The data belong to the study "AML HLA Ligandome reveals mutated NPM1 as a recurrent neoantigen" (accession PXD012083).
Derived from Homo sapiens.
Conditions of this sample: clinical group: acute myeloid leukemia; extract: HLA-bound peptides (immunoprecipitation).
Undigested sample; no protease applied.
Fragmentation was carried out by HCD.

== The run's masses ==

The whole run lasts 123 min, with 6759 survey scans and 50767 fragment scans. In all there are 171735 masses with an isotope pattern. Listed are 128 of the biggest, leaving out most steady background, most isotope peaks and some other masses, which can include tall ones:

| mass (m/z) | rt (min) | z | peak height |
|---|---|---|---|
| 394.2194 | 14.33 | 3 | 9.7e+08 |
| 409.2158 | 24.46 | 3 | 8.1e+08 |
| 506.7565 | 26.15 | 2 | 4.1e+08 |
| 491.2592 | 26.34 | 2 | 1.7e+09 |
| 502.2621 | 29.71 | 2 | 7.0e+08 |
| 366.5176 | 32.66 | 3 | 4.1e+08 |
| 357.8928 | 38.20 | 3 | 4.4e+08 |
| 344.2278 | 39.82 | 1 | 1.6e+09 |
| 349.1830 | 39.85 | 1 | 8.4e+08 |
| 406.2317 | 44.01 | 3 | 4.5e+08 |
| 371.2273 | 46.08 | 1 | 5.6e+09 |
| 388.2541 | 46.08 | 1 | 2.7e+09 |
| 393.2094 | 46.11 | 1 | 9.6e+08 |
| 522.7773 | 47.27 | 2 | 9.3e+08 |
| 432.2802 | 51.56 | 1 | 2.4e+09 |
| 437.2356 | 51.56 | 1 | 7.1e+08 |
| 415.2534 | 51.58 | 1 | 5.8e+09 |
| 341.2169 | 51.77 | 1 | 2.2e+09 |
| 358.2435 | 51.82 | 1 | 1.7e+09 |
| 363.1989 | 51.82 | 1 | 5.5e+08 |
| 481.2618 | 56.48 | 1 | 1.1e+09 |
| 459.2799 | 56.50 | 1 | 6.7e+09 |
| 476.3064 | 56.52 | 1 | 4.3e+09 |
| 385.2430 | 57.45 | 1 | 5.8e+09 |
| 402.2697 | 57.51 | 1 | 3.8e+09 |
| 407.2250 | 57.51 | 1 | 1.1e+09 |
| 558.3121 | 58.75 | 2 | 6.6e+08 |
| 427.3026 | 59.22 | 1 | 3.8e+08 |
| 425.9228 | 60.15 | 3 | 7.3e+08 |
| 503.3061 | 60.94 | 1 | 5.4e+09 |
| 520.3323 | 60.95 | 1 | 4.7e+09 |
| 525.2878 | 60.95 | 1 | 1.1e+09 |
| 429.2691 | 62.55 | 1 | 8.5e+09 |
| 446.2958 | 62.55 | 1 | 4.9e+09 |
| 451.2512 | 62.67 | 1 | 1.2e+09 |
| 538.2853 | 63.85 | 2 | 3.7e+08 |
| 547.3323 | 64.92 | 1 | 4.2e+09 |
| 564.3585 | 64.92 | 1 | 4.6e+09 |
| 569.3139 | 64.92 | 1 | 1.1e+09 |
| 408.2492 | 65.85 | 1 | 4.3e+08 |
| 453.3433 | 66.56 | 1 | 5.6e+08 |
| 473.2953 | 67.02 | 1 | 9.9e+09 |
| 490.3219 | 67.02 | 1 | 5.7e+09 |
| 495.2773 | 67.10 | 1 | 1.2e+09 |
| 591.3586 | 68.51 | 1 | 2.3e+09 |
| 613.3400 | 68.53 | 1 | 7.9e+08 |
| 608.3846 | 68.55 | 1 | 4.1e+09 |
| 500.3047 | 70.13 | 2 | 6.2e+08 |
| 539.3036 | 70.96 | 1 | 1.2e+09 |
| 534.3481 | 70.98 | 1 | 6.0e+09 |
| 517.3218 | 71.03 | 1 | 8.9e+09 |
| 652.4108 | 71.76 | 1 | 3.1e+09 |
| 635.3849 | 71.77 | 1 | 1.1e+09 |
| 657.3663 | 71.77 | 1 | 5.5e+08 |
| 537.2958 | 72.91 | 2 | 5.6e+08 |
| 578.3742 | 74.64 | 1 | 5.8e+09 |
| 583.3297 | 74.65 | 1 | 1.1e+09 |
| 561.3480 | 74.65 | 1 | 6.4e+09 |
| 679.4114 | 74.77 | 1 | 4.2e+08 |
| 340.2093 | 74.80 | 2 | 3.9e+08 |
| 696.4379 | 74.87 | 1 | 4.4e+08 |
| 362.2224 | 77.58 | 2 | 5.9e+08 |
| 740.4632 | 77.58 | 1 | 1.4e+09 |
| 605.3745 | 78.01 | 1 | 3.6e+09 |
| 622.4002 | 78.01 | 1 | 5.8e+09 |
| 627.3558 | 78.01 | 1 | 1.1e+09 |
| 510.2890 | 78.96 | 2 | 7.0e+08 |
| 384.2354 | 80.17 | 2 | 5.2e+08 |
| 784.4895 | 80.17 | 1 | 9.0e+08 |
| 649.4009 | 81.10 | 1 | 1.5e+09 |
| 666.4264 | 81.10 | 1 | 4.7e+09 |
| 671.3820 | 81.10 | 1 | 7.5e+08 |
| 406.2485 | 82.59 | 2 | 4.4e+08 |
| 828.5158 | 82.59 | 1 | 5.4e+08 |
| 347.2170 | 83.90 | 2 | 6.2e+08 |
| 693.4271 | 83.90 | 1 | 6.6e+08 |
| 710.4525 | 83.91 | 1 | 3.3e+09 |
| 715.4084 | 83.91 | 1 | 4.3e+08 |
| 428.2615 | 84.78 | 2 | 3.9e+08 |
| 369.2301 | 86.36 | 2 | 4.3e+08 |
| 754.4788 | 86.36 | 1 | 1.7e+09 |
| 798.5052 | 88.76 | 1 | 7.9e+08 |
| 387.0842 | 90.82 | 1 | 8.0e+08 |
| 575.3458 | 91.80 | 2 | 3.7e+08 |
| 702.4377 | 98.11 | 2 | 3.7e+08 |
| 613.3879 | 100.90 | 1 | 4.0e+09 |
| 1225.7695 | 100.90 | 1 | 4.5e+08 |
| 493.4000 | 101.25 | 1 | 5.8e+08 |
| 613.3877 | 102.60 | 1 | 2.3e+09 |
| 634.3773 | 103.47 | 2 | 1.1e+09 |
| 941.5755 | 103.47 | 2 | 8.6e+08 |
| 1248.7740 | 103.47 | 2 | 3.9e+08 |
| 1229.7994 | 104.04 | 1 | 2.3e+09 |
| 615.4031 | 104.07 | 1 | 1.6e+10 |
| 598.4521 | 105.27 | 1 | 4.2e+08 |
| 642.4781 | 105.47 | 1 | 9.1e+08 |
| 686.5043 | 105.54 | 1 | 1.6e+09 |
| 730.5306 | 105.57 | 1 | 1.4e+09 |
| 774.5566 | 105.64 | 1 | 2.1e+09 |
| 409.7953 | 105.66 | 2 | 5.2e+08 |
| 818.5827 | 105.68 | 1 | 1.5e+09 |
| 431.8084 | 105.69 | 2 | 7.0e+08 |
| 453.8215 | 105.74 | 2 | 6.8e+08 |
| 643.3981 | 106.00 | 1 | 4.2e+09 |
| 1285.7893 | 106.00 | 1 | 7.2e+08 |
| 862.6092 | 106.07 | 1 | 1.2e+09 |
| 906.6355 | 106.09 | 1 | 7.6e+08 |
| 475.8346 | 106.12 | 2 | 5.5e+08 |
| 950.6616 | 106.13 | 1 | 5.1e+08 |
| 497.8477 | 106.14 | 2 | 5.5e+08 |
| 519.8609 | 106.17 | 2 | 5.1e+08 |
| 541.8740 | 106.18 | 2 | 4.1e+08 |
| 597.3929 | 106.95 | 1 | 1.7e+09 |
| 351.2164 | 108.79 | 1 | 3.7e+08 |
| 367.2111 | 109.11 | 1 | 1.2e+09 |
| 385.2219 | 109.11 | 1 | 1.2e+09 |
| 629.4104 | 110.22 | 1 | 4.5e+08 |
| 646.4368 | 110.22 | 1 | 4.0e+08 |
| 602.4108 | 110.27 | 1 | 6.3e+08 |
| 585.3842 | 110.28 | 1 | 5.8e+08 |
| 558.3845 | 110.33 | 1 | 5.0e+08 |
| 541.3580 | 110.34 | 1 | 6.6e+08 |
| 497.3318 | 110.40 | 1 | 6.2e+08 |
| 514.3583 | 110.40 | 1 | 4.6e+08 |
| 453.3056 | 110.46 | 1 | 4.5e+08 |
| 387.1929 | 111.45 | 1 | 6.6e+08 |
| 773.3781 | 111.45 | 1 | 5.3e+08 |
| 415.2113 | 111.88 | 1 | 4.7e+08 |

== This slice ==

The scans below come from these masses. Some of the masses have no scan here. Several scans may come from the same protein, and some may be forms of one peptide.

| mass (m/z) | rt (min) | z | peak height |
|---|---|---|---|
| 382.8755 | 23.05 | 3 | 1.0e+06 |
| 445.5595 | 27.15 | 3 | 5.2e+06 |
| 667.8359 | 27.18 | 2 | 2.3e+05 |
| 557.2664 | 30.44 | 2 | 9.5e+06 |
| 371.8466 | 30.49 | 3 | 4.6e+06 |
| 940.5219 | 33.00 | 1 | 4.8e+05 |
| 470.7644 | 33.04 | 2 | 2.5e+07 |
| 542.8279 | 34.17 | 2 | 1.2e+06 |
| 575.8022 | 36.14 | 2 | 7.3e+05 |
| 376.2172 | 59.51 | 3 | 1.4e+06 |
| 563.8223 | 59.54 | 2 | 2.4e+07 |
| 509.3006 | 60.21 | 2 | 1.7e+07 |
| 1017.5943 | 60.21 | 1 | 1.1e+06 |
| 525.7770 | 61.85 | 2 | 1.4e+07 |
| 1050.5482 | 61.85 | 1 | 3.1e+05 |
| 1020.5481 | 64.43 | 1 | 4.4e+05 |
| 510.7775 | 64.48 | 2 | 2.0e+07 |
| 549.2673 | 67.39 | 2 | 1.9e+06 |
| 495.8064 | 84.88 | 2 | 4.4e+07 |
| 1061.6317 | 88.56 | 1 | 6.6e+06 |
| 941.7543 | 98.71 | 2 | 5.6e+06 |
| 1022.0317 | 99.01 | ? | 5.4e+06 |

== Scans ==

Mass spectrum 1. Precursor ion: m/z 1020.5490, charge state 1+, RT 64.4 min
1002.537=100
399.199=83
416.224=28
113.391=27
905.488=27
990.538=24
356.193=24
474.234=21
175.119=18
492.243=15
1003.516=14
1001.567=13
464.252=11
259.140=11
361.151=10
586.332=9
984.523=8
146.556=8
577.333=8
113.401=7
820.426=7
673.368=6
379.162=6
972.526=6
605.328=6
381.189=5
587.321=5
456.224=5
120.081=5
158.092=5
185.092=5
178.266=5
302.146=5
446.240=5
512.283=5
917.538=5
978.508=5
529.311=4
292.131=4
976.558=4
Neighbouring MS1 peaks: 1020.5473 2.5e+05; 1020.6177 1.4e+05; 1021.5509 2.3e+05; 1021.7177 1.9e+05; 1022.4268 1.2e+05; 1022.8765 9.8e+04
Best hit: ISFSGLPSGR (confidence 99%)
Source protein: mRNA decay activator protein ZFP36 (ZFP36, P26651)
What each peak is:
175.119  y1
416.224  y4
529.311  y5
586.332  y6
673.368  y7
820.426  y8
492.243  b5
605.328  b6
512.283  y5-NH3
474.234  b5-H2O
587.321  b6-H2O
464.252  a5
577.333  a6
1002.537  prec-H2O
1003.516  prec-NH3
185.092  int PS
292.131  int FSG
379.162  int SFSG
120.081  imm F

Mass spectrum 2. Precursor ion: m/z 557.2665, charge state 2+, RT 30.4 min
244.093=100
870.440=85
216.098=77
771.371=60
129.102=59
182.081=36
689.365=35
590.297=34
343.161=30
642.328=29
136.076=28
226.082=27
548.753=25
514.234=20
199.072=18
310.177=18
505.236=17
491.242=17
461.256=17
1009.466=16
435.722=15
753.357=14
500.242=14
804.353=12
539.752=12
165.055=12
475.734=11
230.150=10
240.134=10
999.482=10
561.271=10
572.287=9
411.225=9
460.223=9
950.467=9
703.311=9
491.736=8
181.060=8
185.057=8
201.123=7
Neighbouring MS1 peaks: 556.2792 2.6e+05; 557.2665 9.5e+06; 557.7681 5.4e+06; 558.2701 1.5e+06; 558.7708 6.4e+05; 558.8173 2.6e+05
Best hit: NEVEKCTKY (confidence 99%)
Source protein: Vigilin (HDLBP, Q00341)
What each peak is:
182.081  y1
310.177  y2
411.225  y3
514.234  y4
642.328  y5
771.371  y6
870.440  y7
435.722  y7++
999.482  y8
500.242  y8++
244.093  b2
343.161  b3
703.311  b6
804.353  b7
753.357  y6-H2O
491.242  y8-H2O++
491.736  y8-NH3++
226.082  b2-H2O
216.098  a2
548.753  prec-NH3++
230.150  int TK
460.223  int VEKC
461.256  int KCTK
136.076  imm Y

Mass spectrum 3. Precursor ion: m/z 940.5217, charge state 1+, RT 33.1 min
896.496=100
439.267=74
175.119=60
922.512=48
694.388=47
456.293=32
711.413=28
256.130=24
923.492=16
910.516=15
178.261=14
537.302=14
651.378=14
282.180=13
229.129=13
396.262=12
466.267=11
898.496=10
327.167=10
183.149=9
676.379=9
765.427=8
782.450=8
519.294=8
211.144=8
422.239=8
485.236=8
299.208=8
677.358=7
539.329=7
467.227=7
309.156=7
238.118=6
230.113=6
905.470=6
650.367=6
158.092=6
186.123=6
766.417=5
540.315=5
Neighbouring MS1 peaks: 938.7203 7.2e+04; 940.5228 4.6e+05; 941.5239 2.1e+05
Best hit: SAAPGTPLAR (confidence 99%)
Source protein: mRNA decay activator protein ZFP36 (ZFP36, P26651)
What each peak is:
175.119  y1
456.293  y4
711.413  y7
782.450  y8
230.113  b3
327.167  b4
485.236  b6
766.417  b9
539.329  y5-H2O
540.315  y5-NH3
694.388  y7-NH3
765.427  y8-NH3
467.227  b6-H2O
677.358  b8-H2O
922.512  prec-H2O
923.492  prec-NH3
183.149  int PL-CO
211.144  int PL
238.118  int PGT-H2O
256.130  int PGT
282.180  int PLA
466.267  int PGTPL
537.302  int PGTPLA

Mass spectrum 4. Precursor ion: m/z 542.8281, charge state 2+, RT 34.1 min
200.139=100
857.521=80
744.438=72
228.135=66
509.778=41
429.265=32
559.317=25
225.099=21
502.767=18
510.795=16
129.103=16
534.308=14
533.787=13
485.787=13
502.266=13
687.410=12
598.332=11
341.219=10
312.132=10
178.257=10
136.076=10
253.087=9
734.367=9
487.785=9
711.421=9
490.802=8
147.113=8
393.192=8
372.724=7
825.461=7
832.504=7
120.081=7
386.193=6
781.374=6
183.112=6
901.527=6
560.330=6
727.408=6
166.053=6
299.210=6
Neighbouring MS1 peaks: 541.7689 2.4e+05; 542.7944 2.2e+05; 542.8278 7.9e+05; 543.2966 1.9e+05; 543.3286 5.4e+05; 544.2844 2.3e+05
Best hit: NIIGKGGANIK (confidence 99%)
Source protein: Vigilin (HDLBP, Q00341)
What each peak is:
147.113  y1
559.317  y6
687.410  y7
744.438  y8
372.724  y8++
857.521  y9
429.265  y9++
228.135  b2
341.219  b3
711.421  b8
825.461  b9
129.103  y1-H2O
727.408  y8-NH3
200.139  a2
299.210  int IGK

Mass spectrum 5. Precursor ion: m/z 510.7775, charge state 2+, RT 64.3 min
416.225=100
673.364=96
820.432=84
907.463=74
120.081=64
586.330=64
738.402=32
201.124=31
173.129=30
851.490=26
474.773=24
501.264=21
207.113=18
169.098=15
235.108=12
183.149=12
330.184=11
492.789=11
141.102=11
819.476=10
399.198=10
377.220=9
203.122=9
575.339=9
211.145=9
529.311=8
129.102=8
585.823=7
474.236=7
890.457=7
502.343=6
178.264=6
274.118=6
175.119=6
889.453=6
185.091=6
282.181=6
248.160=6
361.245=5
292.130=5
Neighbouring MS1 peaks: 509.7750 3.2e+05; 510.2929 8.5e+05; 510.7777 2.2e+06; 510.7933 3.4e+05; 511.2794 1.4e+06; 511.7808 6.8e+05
The same neutral mass as scan 1, in a different charge state and at about the same time. The peaks in common include that scan's y1, y4, y5, y6, y7 and y8.
Best hit: ISFSGLPSGR (confidence 99%)
Source protein: mRNA decay activator protein ZFP36 (ZFP36, P26651)
What each peak is:
175.119  y1
416.225  y4
529.311  y5
586.330  y6
673.364  y7
820.432  y8
907.463  y9
201.124  b2
399.198  y4-NH3
889.453  y9-H2O
330.184  b3-H2O
474.236  b5-H2O
173.129  a2
183.149  int LP-CO
185.091  int PS
207.113  int SF-CO
211.145  int LP
235.108  int SF
274.118  int FSG-H2O
292.130  int FSG
120.081  imm F
890.457  y9-H2O isotope
Likely co-fragmented peptide: APLYVDITK (2+, m/z 510.29): b2 169.098, y2 248.160, b3 282.181, y3 361.245, y5 575.339, y6 738.402, y7 851.490

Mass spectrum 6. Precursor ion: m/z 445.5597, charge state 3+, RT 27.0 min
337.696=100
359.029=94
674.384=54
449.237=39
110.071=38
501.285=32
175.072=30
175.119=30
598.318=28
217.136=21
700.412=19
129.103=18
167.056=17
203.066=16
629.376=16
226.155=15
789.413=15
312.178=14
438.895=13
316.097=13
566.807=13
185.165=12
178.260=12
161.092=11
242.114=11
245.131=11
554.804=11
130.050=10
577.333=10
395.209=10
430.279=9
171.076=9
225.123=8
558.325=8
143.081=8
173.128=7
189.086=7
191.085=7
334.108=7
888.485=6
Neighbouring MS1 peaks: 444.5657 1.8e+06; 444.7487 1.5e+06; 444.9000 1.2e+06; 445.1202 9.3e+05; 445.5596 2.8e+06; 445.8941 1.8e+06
Best hit: DSMLVDPKHHR (confidence 99%)
Source protein: Vigilin (HDLBP, Q00341)
What each peak is:
175.119  y1
312.178  y2
449.237  y3
225.123  y3++
577.333  y4
674.384  y5
337.696  y5++
789.413  y6
395.209  y6++
888.485  y7
501.285  y8++
566.807  y9++
203.066  b2
334.108  b3
316.097  b3-H2O
175.072  a2
217.136  int ML-CO
226.155  int PK
245.131  int ML
110.071  imm H

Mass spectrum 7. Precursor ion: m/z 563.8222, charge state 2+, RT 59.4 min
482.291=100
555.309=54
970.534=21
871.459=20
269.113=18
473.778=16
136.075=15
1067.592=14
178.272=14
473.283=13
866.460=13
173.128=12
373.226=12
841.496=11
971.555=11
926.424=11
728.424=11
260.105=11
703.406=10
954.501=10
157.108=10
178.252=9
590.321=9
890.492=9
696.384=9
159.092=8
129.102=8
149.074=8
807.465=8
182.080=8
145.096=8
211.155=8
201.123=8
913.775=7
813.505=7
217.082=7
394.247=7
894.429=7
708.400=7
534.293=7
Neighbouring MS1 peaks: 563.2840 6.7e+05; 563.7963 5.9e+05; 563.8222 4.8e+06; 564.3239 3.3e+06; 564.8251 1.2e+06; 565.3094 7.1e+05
Best hit: RVYIGRLSY (confidence 99%)
Source protein: Serine/arginine-rich splicing factor 6 (SRSF6, Q13247) (or a close relative)
What each peak is:
182.080  y1
269.113  y2
708.400  y6
871.459  y7
970.534  y8
373.226  b6++
473.283  b8++
728.424  b6-NH3
841.496  b7-NH3
555.309  prec-NH3++
136.075  imm Y

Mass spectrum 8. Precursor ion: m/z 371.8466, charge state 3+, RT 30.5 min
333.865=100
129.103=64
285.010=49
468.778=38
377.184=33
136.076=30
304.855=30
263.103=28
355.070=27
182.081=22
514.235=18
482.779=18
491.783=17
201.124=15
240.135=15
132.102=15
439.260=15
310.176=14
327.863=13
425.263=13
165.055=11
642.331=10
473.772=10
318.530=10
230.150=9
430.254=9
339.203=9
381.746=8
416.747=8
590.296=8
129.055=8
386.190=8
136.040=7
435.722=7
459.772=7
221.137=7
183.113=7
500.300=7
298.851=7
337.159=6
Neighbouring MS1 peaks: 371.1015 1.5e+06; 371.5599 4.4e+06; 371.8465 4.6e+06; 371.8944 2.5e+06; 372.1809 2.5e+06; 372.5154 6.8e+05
Same neutral mass as scan 2, in a different charge state and at about the same time. Recurring here: that scan's y1, y2, y4, y5 and y7++.
Best hit: NEVEKCTKY (confidence 99%)
Source protein: Vigilin (HDLBP, Q00341)
What each peak is:
182.081  y1
310.176  y2
514.235  y4
642.331  y5
386.190  y6++
435.722  y7++
377.184  y6-H2O++
136.076  imm Y

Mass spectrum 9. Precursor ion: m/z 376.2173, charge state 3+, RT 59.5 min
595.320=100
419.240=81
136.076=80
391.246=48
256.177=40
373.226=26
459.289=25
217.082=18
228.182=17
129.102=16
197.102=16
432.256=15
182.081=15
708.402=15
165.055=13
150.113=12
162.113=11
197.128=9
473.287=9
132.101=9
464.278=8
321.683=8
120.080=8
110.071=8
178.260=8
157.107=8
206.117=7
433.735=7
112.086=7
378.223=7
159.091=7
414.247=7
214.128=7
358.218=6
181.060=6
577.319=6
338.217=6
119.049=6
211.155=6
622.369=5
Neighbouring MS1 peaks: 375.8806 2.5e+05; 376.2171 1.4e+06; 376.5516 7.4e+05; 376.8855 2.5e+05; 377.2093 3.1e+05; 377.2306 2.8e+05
The same neutral mass as scan 7, in a different charge state and at about the same time. The peaks in common include scan 7's b6++, b8++, y1 and y6.
Best hit: RVYIGRLSY (confidence 99%)
Source protein: Serine/arginine-rich splicing factor 6 (SRSF6, Q13247) (or a close relative)
What each peak is:
182.081  y1
595.320  y5
708.402  y6
256.177  b2
419.240  b3
373.226  b6++
473.287  b8++
120.080  b2-NH3++
464.278  b8-H2O++
228.182  a2
391.246  a3
214.128  int GR
414.247  int GRLS
112.086  imm R-NH3
136.076  imm Y

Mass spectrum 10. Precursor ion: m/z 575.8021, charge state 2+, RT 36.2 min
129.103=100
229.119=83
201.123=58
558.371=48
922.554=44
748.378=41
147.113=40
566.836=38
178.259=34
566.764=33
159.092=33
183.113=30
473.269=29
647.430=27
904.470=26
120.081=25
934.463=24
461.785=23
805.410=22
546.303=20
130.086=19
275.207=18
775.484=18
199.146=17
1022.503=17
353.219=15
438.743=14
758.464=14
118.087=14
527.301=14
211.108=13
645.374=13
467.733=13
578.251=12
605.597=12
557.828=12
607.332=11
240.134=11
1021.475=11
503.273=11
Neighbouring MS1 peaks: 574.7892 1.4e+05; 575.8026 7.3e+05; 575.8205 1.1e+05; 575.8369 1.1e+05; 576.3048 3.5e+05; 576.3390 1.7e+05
Best hit: KVQM[Oxidation]MLQEK (confidence 55%) or KVQMM[Oxidation]LQEK (confidence 10%)
The peaks do not settle the modification site.
Source protein: Nesprin-2 (SYNE2, Q8WXH0), if the peptide is right
What each peak is under the best match:
147.113  y1
1022.503  y8
503.273  b4
129.103  y1-H2O
130.086  y1-NH3

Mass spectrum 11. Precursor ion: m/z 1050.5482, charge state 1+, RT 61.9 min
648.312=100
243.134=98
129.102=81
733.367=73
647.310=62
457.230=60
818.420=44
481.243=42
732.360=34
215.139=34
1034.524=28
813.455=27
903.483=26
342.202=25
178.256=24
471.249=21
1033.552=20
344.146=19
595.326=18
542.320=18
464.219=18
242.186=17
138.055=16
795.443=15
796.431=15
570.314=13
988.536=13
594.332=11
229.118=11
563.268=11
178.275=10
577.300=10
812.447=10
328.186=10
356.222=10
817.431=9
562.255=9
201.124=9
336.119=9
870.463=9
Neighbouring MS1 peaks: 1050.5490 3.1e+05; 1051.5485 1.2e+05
Best hit: LEVDLKNGY (confidence 99%)
Source protein: Serine/arginine-rich splicing factor 6 (SRSF6, Q13247) (or a close relative)
What each peak is:
481.243  y4
594.332  y5
243.134  b2
342.202  b3
457.230  b4
570.314  b5
812.447  b7
464.219  y4-NH3
577.300  y5-NH3
215.139  a2
542.320  a5
328.186  int VDL
344.146  int EVD

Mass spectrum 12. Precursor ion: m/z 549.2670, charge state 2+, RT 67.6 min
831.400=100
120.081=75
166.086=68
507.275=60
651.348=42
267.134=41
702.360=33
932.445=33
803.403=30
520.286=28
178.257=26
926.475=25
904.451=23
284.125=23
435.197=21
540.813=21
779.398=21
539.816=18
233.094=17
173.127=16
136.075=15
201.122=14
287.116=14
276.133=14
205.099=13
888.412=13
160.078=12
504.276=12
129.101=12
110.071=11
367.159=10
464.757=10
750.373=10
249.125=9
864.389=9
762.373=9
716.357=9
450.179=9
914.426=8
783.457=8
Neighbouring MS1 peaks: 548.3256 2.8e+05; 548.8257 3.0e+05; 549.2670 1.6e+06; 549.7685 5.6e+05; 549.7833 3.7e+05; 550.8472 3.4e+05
Best hit: DRYLPGETF (confidence 80%)
Source protein: Polycomb protein SCMH1 (SCMH1, Q96GD3), if the peptide is right
What each peak is:
166.086  y1
267.134  y2
435.197  b3
702.360  b6
831.400  b7
932.445  b8
249.125  y2-H2O
803.403  a7
904.451  a8
284.125  int PGE
120.081  imm F
136.075  imm Y

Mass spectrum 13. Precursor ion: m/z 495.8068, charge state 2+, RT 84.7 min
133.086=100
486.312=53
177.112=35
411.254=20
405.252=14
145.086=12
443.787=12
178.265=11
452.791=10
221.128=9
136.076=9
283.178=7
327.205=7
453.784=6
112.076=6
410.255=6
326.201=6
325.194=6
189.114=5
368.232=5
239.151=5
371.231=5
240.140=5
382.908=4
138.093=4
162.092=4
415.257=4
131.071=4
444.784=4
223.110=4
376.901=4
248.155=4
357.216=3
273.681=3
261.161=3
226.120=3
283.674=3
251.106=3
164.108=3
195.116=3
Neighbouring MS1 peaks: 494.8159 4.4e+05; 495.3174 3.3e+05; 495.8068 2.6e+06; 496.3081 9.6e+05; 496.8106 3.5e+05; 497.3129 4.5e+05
Best hit: unassigned

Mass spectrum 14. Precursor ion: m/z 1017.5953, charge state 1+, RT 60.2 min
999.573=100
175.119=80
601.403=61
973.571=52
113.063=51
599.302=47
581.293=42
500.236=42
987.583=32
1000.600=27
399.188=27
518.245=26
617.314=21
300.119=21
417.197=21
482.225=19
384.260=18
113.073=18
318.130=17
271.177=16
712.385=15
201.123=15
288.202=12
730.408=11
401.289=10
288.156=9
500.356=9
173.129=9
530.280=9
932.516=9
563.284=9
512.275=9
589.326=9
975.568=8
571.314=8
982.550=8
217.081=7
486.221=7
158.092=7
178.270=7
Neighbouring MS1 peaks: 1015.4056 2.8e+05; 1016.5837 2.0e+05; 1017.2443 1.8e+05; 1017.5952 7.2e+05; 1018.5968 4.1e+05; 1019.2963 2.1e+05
Best hit: SISETVILR (confidence 99%)
Source protein: Vigilin (HDLBP, Q00341)
What each peak is:
175.119  y1
288.202  y2
401.289  y3
500.356  y4
601.403  y5
201.123  b2
288.156  b3
417.197  b4
518.245  b5
617.314  b6
399.188  b4-H2O
500.236  b5-H2O
599.302  b6-H2O
712.385  b7-H2O
173.129  a2
999.573  prec-H2O
217.081  int SE
300.119  int SET-H2O
318.130  int SET

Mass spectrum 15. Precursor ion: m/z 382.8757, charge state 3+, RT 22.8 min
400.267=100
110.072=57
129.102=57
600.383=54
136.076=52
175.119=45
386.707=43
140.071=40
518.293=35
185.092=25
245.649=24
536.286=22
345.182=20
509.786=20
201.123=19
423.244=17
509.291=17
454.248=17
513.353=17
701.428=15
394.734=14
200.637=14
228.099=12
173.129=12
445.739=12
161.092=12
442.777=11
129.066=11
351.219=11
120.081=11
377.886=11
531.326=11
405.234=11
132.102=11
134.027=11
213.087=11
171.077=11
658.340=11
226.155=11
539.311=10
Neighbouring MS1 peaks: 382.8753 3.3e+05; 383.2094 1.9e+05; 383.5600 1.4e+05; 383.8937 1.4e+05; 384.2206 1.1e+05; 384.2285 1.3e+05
Best hit: ETAGSTSIPKR (confidence 99%)
Source protein: Nucleolar protein 56 (NOP56, O00567)
What each peak is:
175.119  y1
400.267  y3
200.637  y3++
513.353  y4
600.383  y5
701.428  y6
351.219  y6++
394.734  y7++
423.244  y8++
509.291  y10++
213.087  b2-H2O

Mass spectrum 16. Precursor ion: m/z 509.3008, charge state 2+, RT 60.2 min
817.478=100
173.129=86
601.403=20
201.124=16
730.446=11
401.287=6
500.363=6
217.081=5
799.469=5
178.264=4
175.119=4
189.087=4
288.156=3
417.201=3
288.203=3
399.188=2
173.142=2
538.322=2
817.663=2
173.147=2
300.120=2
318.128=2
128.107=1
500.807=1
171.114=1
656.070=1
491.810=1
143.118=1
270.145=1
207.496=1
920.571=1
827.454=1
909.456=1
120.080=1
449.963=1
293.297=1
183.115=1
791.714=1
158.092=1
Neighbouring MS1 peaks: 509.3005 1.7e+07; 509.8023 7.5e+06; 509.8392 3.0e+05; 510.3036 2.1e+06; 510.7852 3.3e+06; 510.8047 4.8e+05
Same neutral mass as scan 14, at another charge and at about the same time. Shared peaks include that scan's b2, b3, b4, y1, y2, y3 and y5.
Best hit: SISETVILR (confidence 99%)
Source protein: Vigilin (HDLBP, Q00341)
What each peak is:
175.119  y1
288.203  y2
401.287  y3
601.403  y5
730.446  y6
817.478  y7
201.124  b2
288.156  b3
417.201  b4
158.092  y1-NH3
799.469  y7-H2O
183.115  b2-H2O
270.145  b3-H2O
399.188  b4-H2O
173.129  a2
189.087  int SE-CO
217.081  int SE
300.120  int SET-H2O
318.128  int SET

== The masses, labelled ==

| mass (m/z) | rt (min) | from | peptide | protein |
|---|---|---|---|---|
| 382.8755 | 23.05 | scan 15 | ETAGSTSIPKR | NOP56 |
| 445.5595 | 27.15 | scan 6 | DSMLVDPKHHR | HDLBP |
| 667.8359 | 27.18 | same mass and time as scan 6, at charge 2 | DSMLVDPKHHR | HDLBP |
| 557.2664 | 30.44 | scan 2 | NEVEKCTKY | HDLBP |
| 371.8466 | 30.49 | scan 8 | NEVEKCTKY | HDLBP |
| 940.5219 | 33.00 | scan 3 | SAAPGTPLAR | ZFP36 |
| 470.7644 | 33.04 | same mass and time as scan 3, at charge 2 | SAAPGTPLAR | ZFP36 |
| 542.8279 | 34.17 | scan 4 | NIIGKGGANIK | HDLBP |
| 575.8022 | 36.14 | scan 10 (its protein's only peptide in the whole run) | KVQM[Oxidation]MLQEK (uncertain) | SYNE2, if the peptide is right (rests on one peptide) |
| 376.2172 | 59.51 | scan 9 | RVYIGRLSY | SRSF6 (or a close relative) |
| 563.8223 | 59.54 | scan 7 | RVYIGRLSY | SRSF6 (or a close relative) |
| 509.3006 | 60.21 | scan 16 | SISETVILR | HDLBP |
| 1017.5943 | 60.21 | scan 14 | SISETVILR | HDLBP |
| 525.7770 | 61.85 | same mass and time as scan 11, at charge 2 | LEVDLKNGY | SRSF6 (or a close relative) |
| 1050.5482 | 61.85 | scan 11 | LEVDLKNGY | SRSF6 (or a close relative) |
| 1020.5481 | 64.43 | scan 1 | ISFSGLPSGR | ZFP36 |
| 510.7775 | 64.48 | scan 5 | ISFSGLPSGR | ZFP36 |
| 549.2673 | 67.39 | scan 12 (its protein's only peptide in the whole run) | DRYLPGETF (uncertain) | SCMH1, if the peptide is right (rests on one peptide) |
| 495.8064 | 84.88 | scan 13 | probably a PEG-type polymer or detergent, one of a series 44.026 Da apart in neutral mass | - |
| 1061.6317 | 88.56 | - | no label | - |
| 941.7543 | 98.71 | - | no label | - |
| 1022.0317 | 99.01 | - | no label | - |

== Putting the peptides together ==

- Scans 1, 3 and 5: 2 peptides of mRNA decay activator protein ZFP36 (ZFP36, P26651). These scans cover residues 185-194 and 233-242 of its 326 residues.
- Scans 2, 4, 6, 8, 14 and 16: 4 peptides of Vigilin (HDLBP, Q00341). These scans cover residues 336-344, 561-569, 595-605 and 803-813 of its 1268 residues.
- Scans 7, 9 and 11: 2 peptides of Serine/arginine-rich splicing factor 6 (SRSF6, Q13247). These scans cover residues 3-11 and 29-37 of its 344 residues. Each could also come from a close relative.